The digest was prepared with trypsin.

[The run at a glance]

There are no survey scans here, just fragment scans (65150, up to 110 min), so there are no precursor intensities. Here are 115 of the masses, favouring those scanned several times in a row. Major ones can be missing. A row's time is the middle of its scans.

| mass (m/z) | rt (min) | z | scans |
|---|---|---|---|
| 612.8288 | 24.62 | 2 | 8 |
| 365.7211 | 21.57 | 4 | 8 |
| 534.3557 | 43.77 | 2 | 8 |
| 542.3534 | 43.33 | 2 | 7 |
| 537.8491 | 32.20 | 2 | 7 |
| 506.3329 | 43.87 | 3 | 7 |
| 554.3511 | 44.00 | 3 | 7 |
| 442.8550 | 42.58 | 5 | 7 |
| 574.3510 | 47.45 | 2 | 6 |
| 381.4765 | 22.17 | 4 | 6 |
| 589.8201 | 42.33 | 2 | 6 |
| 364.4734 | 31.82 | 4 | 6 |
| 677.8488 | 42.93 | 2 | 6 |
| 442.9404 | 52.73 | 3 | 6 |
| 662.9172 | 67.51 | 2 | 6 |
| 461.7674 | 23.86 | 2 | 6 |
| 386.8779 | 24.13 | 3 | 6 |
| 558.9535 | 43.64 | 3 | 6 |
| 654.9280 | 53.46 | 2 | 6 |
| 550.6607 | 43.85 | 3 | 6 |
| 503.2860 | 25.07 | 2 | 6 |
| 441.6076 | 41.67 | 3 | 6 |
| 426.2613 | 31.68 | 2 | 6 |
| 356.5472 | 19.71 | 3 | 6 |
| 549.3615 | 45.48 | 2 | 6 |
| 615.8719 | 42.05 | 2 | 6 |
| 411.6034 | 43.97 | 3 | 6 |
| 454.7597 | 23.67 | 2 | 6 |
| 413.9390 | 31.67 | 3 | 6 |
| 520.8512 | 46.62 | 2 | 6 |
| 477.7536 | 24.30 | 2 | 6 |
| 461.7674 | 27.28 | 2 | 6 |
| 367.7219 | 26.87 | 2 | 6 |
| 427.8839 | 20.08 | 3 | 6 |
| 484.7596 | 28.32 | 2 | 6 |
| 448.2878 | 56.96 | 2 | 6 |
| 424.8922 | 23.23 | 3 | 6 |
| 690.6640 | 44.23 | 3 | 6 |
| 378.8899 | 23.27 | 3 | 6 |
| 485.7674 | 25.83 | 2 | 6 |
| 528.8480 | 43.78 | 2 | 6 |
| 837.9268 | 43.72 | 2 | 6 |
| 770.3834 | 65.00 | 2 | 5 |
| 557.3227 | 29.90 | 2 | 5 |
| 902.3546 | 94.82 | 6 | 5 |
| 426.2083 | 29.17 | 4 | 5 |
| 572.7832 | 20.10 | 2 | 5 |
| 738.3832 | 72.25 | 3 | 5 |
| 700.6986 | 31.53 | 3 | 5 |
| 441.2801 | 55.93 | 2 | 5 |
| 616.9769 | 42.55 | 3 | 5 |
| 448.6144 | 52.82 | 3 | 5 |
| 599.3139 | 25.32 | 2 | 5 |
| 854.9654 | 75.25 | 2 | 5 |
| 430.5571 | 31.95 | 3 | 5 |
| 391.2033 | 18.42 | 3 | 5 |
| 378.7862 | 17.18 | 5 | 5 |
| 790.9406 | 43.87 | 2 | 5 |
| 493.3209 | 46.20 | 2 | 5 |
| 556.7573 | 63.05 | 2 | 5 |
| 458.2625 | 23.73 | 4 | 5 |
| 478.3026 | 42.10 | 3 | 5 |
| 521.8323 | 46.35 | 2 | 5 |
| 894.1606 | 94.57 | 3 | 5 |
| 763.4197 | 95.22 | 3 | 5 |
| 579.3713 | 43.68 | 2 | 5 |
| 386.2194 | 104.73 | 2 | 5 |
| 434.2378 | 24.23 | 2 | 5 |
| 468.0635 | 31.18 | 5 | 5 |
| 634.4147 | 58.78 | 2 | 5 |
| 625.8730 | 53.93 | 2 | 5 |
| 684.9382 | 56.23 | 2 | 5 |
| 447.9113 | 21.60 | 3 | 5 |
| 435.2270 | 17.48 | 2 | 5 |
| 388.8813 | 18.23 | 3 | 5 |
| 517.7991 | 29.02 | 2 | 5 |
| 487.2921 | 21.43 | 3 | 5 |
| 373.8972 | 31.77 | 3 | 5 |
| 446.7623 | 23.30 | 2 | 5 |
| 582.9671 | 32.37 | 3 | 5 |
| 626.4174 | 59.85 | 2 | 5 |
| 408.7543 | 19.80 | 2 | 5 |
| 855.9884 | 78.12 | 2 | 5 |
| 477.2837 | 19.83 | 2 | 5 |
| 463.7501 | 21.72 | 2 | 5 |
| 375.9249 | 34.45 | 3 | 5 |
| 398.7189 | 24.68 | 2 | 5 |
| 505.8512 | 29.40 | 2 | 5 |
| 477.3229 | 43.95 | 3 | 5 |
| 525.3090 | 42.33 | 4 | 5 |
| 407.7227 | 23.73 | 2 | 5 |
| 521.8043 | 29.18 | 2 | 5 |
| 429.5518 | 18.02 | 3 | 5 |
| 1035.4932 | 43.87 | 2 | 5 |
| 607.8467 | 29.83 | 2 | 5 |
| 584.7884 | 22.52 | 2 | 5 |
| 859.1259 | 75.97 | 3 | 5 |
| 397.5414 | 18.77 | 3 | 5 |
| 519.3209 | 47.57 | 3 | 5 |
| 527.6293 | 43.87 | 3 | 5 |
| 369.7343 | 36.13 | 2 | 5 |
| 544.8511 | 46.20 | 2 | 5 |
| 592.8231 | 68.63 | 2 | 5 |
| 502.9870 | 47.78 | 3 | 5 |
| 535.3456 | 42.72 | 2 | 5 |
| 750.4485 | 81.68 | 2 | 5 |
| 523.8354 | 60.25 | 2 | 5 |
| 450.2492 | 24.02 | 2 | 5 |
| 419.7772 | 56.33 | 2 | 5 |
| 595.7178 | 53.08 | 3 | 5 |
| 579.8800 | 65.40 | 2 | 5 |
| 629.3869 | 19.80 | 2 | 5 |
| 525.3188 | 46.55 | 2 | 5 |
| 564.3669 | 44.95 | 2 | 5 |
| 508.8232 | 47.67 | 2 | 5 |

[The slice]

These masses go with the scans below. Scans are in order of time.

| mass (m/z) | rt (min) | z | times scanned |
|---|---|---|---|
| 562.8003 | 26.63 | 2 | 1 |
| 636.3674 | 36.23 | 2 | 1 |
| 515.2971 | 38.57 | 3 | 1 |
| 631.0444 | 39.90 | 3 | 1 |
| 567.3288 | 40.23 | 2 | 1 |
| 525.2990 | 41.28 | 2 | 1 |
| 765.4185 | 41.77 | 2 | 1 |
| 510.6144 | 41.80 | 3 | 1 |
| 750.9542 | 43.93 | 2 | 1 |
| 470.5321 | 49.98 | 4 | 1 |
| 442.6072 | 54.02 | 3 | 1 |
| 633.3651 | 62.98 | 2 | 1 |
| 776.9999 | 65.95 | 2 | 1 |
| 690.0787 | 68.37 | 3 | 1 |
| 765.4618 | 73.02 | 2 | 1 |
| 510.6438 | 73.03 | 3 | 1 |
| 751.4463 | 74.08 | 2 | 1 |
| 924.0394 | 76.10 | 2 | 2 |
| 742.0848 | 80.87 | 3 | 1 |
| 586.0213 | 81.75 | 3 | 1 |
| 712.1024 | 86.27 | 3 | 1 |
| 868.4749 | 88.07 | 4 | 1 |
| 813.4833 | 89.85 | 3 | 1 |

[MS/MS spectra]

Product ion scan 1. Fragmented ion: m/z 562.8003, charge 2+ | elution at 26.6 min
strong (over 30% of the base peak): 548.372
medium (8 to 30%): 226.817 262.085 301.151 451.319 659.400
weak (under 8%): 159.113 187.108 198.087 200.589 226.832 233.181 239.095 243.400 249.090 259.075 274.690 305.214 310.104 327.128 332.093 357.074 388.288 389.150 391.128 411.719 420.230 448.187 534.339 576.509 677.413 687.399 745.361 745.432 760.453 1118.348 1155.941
Putative peptide: SVNM[Oxidation]EPK[TMTpro] (99%)
Ion assignments: 451.319 is y1+, 548.372 is y2+, 677.413 is y3+, 187.108 is b2+, 301.151 is b3+, 448.187 is b4+, 659.400 is y3-H2O+, 760.453 is y4-CH4SO+, 159.113 is a2+, 262.085 is internal-NM[Oxidation], 391.128 is internal-NM[Oxidation]E, 305.214 is intact tag

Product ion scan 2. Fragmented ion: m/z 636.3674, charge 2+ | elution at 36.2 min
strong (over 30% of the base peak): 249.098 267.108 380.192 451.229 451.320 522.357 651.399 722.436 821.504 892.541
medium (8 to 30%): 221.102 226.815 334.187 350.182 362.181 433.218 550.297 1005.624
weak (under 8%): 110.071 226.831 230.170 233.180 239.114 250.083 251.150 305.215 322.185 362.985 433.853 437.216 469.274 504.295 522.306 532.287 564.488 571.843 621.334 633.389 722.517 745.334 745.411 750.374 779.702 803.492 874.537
Putative peptide: EHIAVAEAK[TMTpro] (99%)
Ion assignments: 451.320 is y1+, 522.357 is y2+, 651.399 is y3+, 722.436 is y4+, 821.504 is y5+, 892.541 is y6+, 1005.624 is y7+, 571.843 is y8++, 267.108 is b2+, 380.192 is b3+, 451.229 is b4+, 550.297 is b5+, 621.334 is b6+, 750.374 is b7+, 633.389 is y3-H2O+, 803.492 is y5-H2O+, 874.537 is y6-H2O+, 249.098 is b2-H2O+, 362.181 is b3-H2O+, 433.218 is b4-H2O+, 532.287 is b5-H2O+, 239.114 is a2+, 522.306 is a5+, 251.150 is internal-HI, 322.185 is internal-HIA, 110.071 is imm. H, 305.215 is intact tag

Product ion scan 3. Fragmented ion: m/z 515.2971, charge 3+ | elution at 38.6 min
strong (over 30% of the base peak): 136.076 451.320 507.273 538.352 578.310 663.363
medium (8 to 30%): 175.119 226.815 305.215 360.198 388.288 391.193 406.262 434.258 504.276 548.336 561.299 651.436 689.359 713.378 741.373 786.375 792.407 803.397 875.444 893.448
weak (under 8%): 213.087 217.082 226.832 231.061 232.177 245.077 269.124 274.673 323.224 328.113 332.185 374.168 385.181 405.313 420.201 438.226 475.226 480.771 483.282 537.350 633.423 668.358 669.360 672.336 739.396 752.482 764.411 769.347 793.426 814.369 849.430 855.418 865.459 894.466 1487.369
Putative peptide: K[TMTpro]DDETLSK[TMTpro] (80%); alternatively none of these (20%)
Ion assignments: 451.320 is y1+, 538.352 is y2+, 651.436 is y3+, 752.482 is y4+, 548.336 is b2+, 274.673 is b2++, 663.363 is b3+, 332.185 is b3++, 792.407 is b4+, 893.448 is b5+, 633.423 is y3-H2O+, 875.444 is b5-H2O+, 438.226 is b5-H2O++, 405.313 is a1+, 764.411 is a4+, 865.459 is a5+, 305.215 is intact tag

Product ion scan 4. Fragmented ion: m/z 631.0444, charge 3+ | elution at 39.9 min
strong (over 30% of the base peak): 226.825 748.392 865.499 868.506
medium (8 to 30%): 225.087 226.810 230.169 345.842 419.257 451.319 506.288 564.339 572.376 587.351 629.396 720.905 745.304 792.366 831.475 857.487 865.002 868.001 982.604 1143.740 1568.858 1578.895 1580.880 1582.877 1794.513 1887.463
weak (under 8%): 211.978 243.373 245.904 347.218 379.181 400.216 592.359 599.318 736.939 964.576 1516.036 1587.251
Putative peptide: [TMTpro]-NSQNPYK[TMTpro]K[TMTpro] (99%)
Ion assignments: 451.319 is y1+, 1143.740 is y4+, 572.376 is y4++, 629.396 is y5++, 736.939 is y7++, 419.257 is b1+, 506.288 is b2+, 748.392 is b4+, 720.905 is b7++

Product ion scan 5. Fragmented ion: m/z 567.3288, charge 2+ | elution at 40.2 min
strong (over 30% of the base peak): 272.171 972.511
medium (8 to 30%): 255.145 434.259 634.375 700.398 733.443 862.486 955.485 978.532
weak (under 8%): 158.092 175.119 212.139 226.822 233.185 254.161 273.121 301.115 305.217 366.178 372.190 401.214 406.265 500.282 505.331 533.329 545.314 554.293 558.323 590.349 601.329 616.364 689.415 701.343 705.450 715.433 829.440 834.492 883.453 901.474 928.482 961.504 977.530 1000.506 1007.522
Putative peptide: [TMTpro]-EVTVEPR (99%)
Ion assignments: 175.119 is y1+, 272.171 is y2+, 401.214 is y3+, 500.282 is y4+, 601.329 is y5+, 700.398 is y6+, 434.259 is b1+, 533.329 is b2+, 634.375 is b3+, 733.443 is b4+, 862.486 is b5+, 158.092 is y1-NH3+, 254.161 is y2-H2O+, 255.145 is y2-NH3+, 616.364 is b3-H2O+, 715.433 is b4-H2O+, 406.265 is a1+, 505.331 is a2+, 705.450 is a4+, 834.492 is a5+, 558.323 is precursor-H2O++, 305.217 is intact tag

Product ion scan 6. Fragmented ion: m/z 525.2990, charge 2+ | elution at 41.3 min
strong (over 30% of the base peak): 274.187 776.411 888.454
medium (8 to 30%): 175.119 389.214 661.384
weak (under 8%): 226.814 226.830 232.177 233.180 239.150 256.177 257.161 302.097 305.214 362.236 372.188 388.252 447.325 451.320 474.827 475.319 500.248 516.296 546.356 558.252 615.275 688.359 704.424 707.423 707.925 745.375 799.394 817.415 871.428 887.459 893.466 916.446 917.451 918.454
Putative peptide: [TMTpro]-GIADDVR (99%)
Ion assignments: 175.119 is y1+, 274.187 is y2+, 389.214 is y3+, 688.359 is y6+, 362.236 is b1+, 475.319 is b2+, 546.356 is b3+, 661.384 is b4+, 776.411 is b5+, 256.177 is y2-H2O+, 257.161 is y2-NH3+, 372.188 is y3-NH3+, 558.252 is y5-NH3+, 447.325 is a2+, 516.296 is precursor-H2O++, 302.097 is internal-ADD, 305.214 is intact tag

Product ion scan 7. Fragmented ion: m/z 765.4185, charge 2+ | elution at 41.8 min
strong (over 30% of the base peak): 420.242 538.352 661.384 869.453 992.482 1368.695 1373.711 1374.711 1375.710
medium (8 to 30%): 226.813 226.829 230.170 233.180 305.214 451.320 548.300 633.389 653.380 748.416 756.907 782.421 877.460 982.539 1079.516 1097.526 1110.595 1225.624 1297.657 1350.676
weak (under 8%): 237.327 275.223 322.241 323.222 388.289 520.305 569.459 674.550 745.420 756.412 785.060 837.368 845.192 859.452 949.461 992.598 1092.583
Putative peptide: [TMTpro]-DQLSEDSK[TMTpro] (99%)
Ion assignments: 451.320 is y1+, 538.352 is y2+, 653.380 is y3+, 782.421 is y4+, 869.453 is y5+, 982.539 is y6+, 1110.595 is y7+, 420.242 is b1+, 548.300 is b2+, 661.384 is b3+, 748.416 is b4+, 877.460 is b5+, 992.482 is b6+, 1079.516 is b7+, 1092.583 is y7-H2O+, 859.452 is b5-H2O+, 520.305 is a2+, 633.389 is a3+, 756.412 is precursor-H2O++, 756.907 is precursor-NH3++, 305.214 is intact tag

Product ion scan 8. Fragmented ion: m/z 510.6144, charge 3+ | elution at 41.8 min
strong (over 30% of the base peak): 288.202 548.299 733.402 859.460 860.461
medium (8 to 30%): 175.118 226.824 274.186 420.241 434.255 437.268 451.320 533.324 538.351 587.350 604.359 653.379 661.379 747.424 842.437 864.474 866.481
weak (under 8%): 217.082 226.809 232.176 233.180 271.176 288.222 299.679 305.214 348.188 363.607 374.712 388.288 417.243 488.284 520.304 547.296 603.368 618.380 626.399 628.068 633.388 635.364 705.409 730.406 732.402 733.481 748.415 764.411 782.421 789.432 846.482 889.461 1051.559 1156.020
Same neutral mass as scan 7, in a different charge state and at about the same time. The peaks in common include scan 7's b1+, b2+, b3+, b4+, y1+, y2+, y3+ and y4+.
Putative peptide: [TMTpro]-DQLSEDSK[TMTpro] (99%)
Ion assignments: 451.320 is y1+, 538.351 is y2+, 653.379 is y3+, 782.421 is y4+, 420.241 is b1+, 548.299 is b2+, 661.379 is b3+, 748.415 is b4+, 635.364 is y3-H2O+, 764.411 is y4-H2O+, 730.406 is b4-H2O+, 520.304 is a2+, 633.388 is a3+, 305.214 is intact tag

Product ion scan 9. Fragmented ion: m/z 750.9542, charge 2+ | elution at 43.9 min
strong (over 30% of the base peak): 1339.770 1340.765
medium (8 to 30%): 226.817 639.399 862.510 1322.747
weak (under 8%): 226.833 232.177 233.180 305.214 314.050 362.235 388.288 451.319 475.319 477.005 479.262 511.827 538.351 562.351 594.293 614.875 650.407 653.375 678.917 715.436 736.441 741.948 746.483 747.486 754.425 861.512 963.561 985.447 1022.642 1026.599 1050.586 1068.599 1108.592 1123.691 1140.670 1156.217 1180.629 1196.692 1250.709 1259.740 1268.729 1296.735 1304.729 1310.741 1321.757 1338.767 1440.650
Putative peptide: [TMTpro]-GLNIFNSK[TMTpro] (90%)
Ion assignments: 451.319 is y1+, 538.351 is y2+, 1026.599 is y6+, 362.235 is b1+, 475.319 is b2+, 963.561 is b6+, 1050.586 is b7+, 741.948 is precursor-H2O++, 305.214 is intact tag

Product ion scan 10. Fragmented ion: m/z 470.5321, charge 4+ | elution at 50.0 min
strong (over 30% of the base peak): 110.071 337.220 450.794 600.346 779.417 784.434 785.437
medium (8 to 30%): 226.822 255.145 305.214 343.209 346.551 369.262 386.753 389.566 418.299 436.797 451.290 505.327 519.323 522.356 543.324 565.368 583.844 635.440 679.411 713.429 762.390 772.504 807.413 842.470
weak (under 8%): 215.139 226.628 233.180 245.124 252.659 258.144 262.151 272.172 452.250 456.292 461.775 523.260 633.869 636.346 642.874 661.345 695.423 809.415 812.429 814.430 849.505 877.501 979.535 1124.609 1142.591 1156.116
Putative peptide: [TMTpro]-K[TMTpro]YHELGSLAPR (99%)
Ion assignments: 272.172 is y2+, 343.209 is y3+, 456.292 is y4+, 543.324 is y5+, 600.346 is y6+, 713.429 is y7+, 842.470 is y8+, 979.535 is y9+, 1142.591 is y10+, 369.262 is b1++, 450.794 is b2++, 519.323 is b3++, 346.551 is b3+++, 583.844 is b4++, 389.566 is b4+++, 255.145 is y2-NH3+, 695.423 is y7-H2O+, 258.144 is internal-LGS, 110.071 is imm. H, 305.214 is intact tag

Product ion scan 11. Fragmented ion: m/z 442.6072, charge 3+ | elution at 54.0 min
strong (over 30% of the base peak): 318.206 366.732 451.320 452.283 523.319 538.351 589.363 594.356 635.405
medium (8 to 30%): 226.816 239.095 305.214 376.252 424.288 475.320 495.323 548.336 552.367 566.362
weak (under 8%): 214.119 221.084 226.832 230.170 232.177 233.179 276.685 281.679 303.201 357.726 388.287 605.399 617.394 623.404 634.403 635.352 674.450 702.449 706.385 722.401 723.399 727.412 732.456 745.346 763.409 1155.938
Putative peptide: [TMTpro]-FAAPPSK[TMTpro] (99%)
Ion assignments: 451.320 is y1+, 538.351 is y2+, 635.405 is y3+, 318.206 is y3++, 732.456 is y4+, 366.732 is y4++, 452.283 is b1+, 523.319 is b2+, 594.356 is b3+, 617.394 is y3-H2O+, 357.726 is y4-H2O++, 424.288 is a1+, 495.323 is a2+, 566.362 is a3+, 305.214 is intact tag

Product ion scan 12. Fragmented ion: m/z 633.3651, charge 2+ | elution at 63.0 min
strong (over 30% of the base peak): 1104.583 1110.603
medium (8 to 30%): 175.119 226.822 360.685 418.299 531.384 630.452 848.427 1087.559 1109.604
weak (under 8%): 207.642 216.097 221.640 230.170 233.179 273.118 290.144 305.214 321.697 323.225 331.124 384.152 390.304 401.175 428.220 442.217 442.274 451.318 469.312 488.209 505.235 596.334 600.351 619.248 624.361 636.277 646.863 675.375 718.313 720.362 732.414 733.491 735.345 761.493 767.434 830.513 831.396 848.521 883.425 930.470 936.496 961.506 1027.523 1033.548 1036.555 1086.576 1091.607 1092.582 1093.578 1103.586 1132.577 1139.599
Putative peptide: [TMTpro]-ILVMSQDR (99%)
Ion assignments: 175.119 is y1+, 290.144 is y2+, 505.235 is y4+, 636.277 is y5+, 735.345 is y6+, 848.427 is y7+, 418.299 is b1+, 531.384 is b2+, 630.452 is b3+, 761.493 is b4+, 848.521 is b5+, 1091.607 is b7+, 273.118 is y2-NH3+, 401.175 is y3-NH3+, 488.209 is y4-NH3+, 619.248 is y5-NH3+, 718.313 is y6-NH3+, 831.396 is y7-NH3+, 830.513 is b5-H2O+, 390.304 is a1+, 733.491 is a4+, 624.361 is precursor-H2O++, 331.124 is internal-SQD, 305.214 is intact tag

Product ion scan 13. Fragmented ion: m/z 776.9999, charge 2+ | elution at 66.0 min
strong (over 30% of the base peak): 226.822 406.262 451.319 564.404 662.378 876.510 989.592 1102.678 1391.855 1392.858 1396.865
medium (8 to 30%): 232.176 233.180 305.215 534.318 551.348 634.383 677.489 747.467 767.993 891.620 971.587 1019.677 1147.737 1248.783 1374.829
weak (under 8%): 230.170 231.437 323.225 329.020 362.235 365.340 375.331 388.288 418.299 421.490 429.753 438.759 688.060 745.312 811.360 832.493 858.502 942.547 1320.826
Putative peptide: [TMTpro]-TQQITLIK[TMTpro] (99%)
Ion assignments: 451.319 is y1+, 564.404 is y2+, 677.489 is y3+, 891.620 is y5+, 1019.677 is y6+, 1147.737 is y7+, 406.262 is b1+, 534.318 is b2+, 662.378 is b3+, 876.510 is b5+, 989.592 is b6+, 1102.678 is b7+, 858.502 is b5-H2O+, 971.587 is b6-H2O+, 634.383 is a3+, 767.993 is precursor-H2O++, 305.215 is intact tag

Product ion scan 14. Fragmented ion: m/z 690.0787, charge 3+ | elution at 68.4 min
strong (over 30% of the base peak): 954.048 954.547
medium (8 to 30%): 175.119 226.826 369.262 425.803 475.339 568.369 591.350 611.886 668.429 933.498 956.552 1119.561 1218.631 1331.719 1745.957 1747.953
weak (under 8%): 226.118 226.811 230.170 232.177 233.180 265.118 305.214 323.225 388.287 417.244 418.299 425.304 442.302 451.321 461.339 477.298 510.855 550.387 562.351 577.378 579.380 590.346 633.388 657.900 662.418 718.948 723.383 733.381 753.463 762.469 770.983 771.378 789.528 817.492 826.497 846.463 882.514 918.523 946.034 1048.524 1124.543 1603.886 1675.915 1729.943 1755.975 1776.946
Putative peptide: [TMTpro]-K[TMTpro]LVADSITSQLER (99%)
Ion assignments: 175.119 is y1+, 417.244 is y3+, 733.381 is y6+, 846.463 is y7+, 933.498 is y8+, 1048.524 is y9+, 1119.561 is y10+, 1218.631 is y11+, 1331.719 is y12+, 369.262 is b1++, 425.803 is b2++, 475.339 is b3++, 510.855 is b4++, 568.369 is b5++, 611.886 is b6++, 668.429 is b7++, 718.948 is b8++, 762.469 is b9++, 826.497 is b10++, 753.463 is b9-H2O++, 817.492 is b10-H2O++, 305.214 is intact tag

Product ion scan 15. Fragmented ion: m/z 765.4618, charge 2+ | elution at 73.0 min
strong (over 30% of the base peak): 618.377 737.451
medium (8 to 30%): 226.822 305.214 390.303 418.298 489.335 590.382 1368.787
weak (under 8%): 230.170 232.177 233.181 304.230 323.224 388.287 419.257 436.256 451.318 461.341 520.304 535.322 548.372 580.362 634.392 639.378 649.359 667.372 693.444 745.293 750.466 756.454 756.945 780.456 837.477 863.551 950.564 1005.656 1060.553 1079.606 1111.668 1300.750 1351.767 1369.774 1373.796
Putative peptide: [TMTpro]-NTFLGLEK[TMTpro] (90%)
Ion assignments: 451.318 is y1+, 580.362 is y2+, 693.444 is y3+, 750.466 is y4+, 863.551 is y5+, 1111.668 is y7+, 419.257 is b1+, 520.304 is b2+, 667.372 is b3+, 780.456 is b4+, 837.477 is b5+, 950.564 is b6+, 1079.606 is b7+, 649.359 is b3-H2O+, 639.378 is a3+, 756.454 is precursor-H2O++, 756.945 is precursor-NH3++, 305.214 is intact tag

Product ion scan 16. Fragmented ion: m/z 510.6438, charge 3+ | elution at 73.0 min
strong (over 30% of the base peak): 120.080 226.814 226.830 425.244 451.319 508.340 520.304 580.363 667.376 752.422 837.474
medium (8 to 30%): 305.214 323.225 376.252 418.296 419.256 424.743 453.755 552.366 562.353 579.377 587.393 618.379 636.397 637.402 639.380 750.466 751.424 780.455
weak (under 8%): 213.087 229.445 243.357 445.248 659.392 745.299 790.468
The same neutral mass as scan 15, in a different charge state and at about the same time. The peaks in common include scan 15's b1+, b2+, b3+, b4+, b5+, y1+, y2+ and y4+.
Putative peptide: [TMTpro]-NTFLGLEK[TMTpro] (99%)
Ion assignments: 451.319 is y1+, 580.363 is y2+, 750.466 is y4+, 419.256 is b1+, 520.304 is b2+, 667.376 is b3+, 780.455 is b4+, 837.474 is b5+, 562.353 is y2-H2O+, 639.380 is a3+, 120.080 is imm. F, 305.214 is intact tag

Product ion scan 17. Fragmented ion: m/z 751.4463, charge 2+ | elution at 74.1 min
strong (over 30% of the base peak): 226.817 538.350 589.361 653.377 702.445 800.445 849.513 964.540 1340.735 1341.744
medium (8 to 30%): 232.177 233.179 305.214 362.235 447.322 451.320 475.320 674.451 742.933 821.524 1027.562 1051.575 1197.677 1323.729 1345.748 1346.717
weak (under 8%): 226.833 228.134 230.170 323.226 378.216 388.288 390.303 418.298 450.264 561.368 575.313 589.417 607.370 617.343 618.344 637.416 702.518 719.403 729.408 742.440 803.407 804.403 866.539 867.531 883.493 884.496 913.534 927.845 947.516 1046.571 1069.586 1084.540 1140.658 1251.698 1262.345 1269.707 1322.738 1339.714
Compared with scan 9, this peptide measures about 0.98 Da heavier. Shared peaks include scan 9's b1+, b2+, y1+ and y2+. Shifted by that mass: that scan's b6+ to 964.540, b7+ to 1051.575, y6+ to 1027.562.
Putative peptide: [TMTpro]-GLNIFN[Deamidated]SK[TMTpro] (99%)
Ion assignments: 451.320 is y1+, 538.350 is y2+, 653.377 is y3+, 800.445 is y4+, 913.534 is y5+, 1027.562 is y6+, 1140.658 is y7+, 362.235 is b1+, 475.320 is b2+, 589.361 is b3+, 702.445 is b4+, 849.513 is b5+, 964.540 is b6+, 1051.575 is b7+, 947.516 is b6-NH3+, 447.322 is a2+, 561.368 is a3+, 674.451 is a4+, 821.524 is a5+, 742.440 is precursor-H2O++, 742.933 is precursor-NH3++, 228.134 is internal-LN, 305.214 is intact tag

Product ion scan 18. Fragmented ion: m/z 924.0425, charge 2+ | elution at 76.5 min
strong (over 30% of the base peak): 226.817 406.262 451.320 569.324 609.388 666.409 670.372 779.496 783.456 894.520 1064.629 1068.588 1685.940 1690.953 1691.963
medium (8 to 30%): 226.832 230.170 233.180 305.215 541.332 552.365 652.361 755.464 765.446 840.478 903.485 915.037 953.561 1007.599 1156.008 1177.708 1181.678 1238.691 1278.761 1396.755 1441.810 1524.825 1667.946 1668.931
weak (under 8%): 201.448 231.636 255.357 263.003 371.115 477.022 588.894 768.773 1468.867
Putative peptide: [TMTpro]-TYTIGLDLGGTK[TMTpro] (99%)
Ion assignments: 451.320 is y1+, 552.365 is y2+, 609.388 is y3+, 666.409 is y4+, 779.496 is y5+, 894.520 is y6+, 1007.599 is y7+, 1064.629 is y8+, 1177.708 is y9+, 1278.761 is y10+, 1441.810 is y11+, 406.262 is b1+, 569.324 is b2+, 670.372 is b3+, 783.456 is b4+, 840.478 is b5+, 953.561 is b6+, 1068.588 is b7+, 1181.678 is b8+, 1238.691 is b9+, 1396.755 is b11+, 652.361 is b3-H2O+, 765.446 is b4-H2O+, 541.332 is a2+, 755.464 is a4+, 915.037 is precursor-H2O++, 305.215 is intact tag

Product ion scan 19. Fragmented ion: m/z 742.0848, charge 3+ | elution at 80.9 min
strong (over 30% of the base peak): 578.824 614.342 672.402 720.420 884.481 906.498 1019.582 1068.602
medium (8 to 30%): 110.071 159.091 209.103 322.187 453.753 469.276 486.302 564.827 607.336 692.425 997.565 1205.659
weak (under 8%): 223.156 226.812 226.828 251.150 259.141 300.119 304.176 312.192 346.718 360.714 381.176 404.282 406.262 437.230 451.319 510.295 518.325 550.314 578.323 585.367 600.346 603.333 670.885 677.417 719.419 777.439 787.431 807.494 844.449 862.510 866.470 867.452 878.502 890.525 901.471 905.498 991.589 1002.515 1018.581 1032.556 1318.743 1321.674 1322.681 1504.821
Putative peptide: [TMTpro]-TGSGIWLHAIPDSVPLTR (99%)
Ion assignments: 486.302 is y4+, 585.367 is y5+, 672.402 is y6+, 787.431 is y7+, 884.481 is y8+, 997.565 is y9+, 1068.602 is y10+, 1205.659 is y11+, 603.333 is y11++, 1318.743 is y12+, 1504.821 is y13+, 406.262 is b1+, 550.314 is b3+, 607.336 is b4+, 720.420 is b5+, 906.498 is b6+, 1019.582 is b7+, 578.824 is b8++, 614.342 is b9++, 670.885 is b10++, 259.141 is y2-NH3+, 469.276 is y4-NH3+, 866.470 is y8-H2O+, 867.452 is y8-NH3+, 692.425 is a5+, 878.502 is a6+, 991.589 is a7+, 209.103 is internal-HA, 223.156 is internal-LH-CO, 251.150 is internal-LH, 300.119 is internal-PDS, 312.192 is internal-PLT, 322.187 is internal-LHA, 437.230 is internal-WLH, 110.071 is imm. H, 159.091 is imm. W

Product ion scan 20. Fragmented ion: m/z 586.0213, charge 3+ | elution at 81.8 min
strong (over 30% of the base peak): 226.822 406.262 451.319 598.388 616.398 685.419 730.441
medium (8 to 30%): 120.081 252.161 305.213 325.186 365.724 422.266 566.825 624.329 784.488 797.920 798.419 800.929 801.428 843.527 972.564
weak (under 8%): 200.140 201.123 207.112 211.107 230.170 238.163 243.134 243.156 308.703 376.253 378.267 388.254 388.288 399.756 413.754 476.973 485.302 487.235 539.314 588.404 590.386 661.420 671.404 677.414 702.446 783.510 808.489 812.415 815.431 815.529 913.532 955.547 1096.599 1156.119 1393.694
Putative peptide: [TMTpro]-TPLNLEVSFK[TMTpro] (99%)
Ion assignments: 451.319 is y1+, 598.388 is y2+, 685.419 is y3+, 784.488 is y4+, 913.532 is y5+, 406.262 is b1+, 616.398 is b3+, 730.441 is b4+, 843.527 is b5+, 972.564 is b6+, 485.302 is b2-H2O+, 955.547 is b6-NH3+, 378.267 is a1+, 588.404 is a3+, 702.446 is a4+, 815.529 is a5+, 243.134 is internal-LE, 325.186 is internal-PLN, 120.081 is imm. F, 305.213 is intact tag

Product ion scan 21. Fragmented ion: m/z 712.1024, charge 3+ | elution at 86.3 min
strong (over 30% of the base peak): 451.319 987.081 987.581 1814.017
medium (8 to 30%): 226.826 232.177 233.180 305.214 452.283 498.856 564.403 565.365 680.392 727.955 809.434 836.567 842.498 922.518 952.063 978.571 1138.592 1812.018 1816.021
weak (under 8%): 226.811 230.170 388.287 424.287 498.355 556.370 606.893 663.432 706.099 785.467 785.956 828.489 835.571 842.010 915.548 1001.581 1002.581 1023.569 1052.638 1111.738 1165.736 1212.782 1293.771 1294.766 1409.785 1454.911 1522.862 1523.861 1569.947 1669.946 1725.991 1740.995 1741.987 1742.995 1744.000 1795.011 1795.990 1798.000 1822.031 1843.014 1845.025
Putative peptide: [TMTpro]-FIDELTDK[TMTpro]LK[TMTpro] (99%)
Ion assignments: 451.319 is y1+, 564.403 is y2+, 498.856 is y3++, 1111.738 is y4+, 556.370 is y4++, 1212.782 is y5+, 606.893 is y5++, 663.432 is y6++, 1454.911 is y7+, 727.955 is y7++, 1569.947 is y8+, 785.467 is y8++, 842.010 is y9++, 452.283 is b1+, 565.365 is b2+, 680.392 is b3+, 809.434 is b4+, 922.518 is b5+, 1023.569 is b6+, 1138.592 is b7+, 785.956 is b8++, 842.498 is b9++, 424.287 is a1+, 706.099 is precursor-H2O+++, 305.214 is intact tag

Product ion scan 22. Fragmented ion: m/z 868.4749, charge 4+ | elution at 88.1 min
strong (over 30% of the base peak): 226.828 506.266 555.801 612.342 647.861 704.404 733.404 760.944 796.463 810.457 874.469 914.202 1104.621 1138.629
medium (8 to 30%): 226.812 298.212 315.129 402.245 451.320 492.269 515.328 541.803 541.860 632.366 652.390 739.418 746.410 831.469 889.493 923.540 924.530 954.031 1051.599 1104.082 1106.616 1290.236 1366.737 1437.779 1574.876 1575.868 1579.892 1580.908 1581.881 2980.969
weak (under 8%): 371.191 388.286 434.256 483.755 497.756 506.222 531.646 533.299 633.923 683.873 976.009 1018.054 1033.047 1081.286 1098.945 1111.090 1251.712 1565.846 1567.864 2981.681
Putative peptide: [TMTpro]-GNGVNQHVLAILAADQQADLSQLASHIGGLR (99%)
Ion assignments: 402.245 is y4+, 515.328 is y5+, 652.390 is y6+, 739.418 is y7+, 810.457 is y8+, 923.540 is y9+, 1051.599 is y10+, 1138.629 is y11+, 1251.712 is y12+, 1366.737 is y13+, 683.873 is y13++, 1437.779 is y14+, 1565.846 is y15+, 976.009 is y19++, 533.299 is b3+, 632.366 is b4+, 746.410 is b5+, 874.469 is b6+, 506.266 is b7++, 555.801 is b8++, 612.342 is b9++, 647.861 is b10++, 704.404 is b11++, 760.944 is b12++, 796.463 is b13++, 889.493 is b15++, 497.756 is b7-NH3++, 298.212 is internal-LAI, 315.129 is internal-ADQ, 371.191 is internal-LAAD

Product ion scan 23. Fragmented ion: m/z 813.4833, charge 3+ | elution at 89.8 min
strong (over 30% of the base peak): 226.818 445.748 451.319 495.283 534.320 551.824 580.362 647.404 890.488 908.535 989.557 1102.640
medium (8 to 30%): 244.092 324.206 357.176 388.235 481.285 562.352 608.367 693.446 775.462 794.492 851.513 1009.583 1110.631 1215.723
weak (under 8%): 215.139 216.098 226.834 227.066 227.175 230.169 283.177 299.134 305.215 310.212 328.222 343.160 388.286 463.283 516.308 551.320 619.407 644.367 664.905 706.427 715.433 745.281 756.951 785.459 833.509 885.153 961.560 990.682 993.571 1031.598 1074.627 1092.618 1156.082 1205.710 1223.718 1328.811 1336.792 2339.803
Putative peptide: [TMTpro]-GTAIQDVIIITTGGTIEK[TMTpro] (99%)
Ion assignments: 451.319 is y1+, 580.362 is y2+, 693.446 is y3+, 794.492 is y4+, 851.513 is y5+, 908.535 is y6+, 1009.583 is y7+, 1110.631 is y8+, 1223.718 is y9+, 1336.792 is y10+, 463.283 is b2+, 534.320 is b3+, 647.404 is b4+, 775.462 is b5+, 890.488 is b6+, 989.557 is b7+, 1102.640 is b8+, 1215.723 is b9+, 1328.811 is b10+, 562.352 is y2-H2O+, 833.509 is y5-H2O+, 1092.618 is y8-H2O+, 1205.710 is y9-H2O+, 516.308 is b3-H2O+, 619.407 is a4+, 961.560 is a7+, 215.139 is internal-IT, 216.098 is internal-TGG, 227.175 is internal-II, 244.092 is internal-QD, 310.212 is internal-IIT-H2O, 328.222 is internal-IIT, 343.160 is internal-QDV, 357.176 is internal-IQD, 305.215 is intact tag

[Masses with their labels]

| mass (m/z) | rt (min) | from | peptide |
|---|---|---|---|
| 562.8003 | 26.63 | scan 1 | SVNM[Oxidation]EPK[TMTpro] |
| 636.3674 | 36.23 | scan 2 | EHIAVAEAK[TMTpro] |
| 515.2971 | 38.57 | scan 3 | K[TMTpro]DDETLSK[TMTpro] (uncertain) |
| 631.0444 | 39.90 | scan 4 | [TMTpro]-NSQNPYK[TMTpro]K[TMTpro] |
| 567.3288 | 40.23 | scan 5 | [TMTpro]-EVTVEPR |
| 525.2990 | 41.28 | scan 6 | [TMTpro]-GIADDVR |
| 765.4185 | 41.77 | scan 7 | [TMTpro]-DQLSEDSK[TMTpro] |
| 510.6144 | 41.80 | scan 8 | [TMTpro]-DQLSEDSK[TMTpro] |
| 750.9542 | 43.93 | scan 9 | [TMTpro]-GLNIFNSK[TMTpro] |
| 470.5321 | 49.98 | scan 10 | [TMTpro]-K[TMTpro]YHELGSLAPR |
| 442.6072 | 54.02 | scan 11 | [TMTpro]-FAAPPSK[TMTpro] |
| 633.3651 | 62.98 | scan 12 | [TMTpro]-ILVMSQDR |
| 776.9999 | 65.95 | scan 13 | [TMTpro]-TQQITLIK[TMTpro] |
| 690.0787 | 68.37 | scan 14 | [TMTpro]-K[TMTpro]LVADSITSQLER |
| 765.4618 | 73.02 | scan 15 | [TMTpro]-NTFLGLEK[TMTpro] |
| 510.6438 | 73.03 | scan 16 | [TMTpro]-NTFLGLEK[TMTpro] |
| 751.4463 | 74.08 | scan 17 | [TMTpro]-GLNIFN[Deamidated]SK[TMTpro] |
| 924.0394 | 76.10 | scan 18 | [TMTpro]-TYTIGLDLGGTK[TMTpro] |
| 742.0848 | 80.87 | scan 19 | [TMTpro]-TGSGIWLHAIPDSVPLTR |
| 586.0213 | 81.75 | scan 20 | [TMTpro]-TPLNLEVSFK[TMTpro] |
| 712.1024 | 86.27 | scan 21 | [TMTpro]-FIDELTDK[TMTpro]LK[TMTpro] |
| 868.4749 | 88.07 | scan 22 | [TMTpro]-GNGVNQHVLAILAADQQADLSQLASHIGGLR |
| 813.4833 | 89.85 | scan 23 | [TMTpro]-GTAIQDVIIITTGGTIEK[TMTpro] |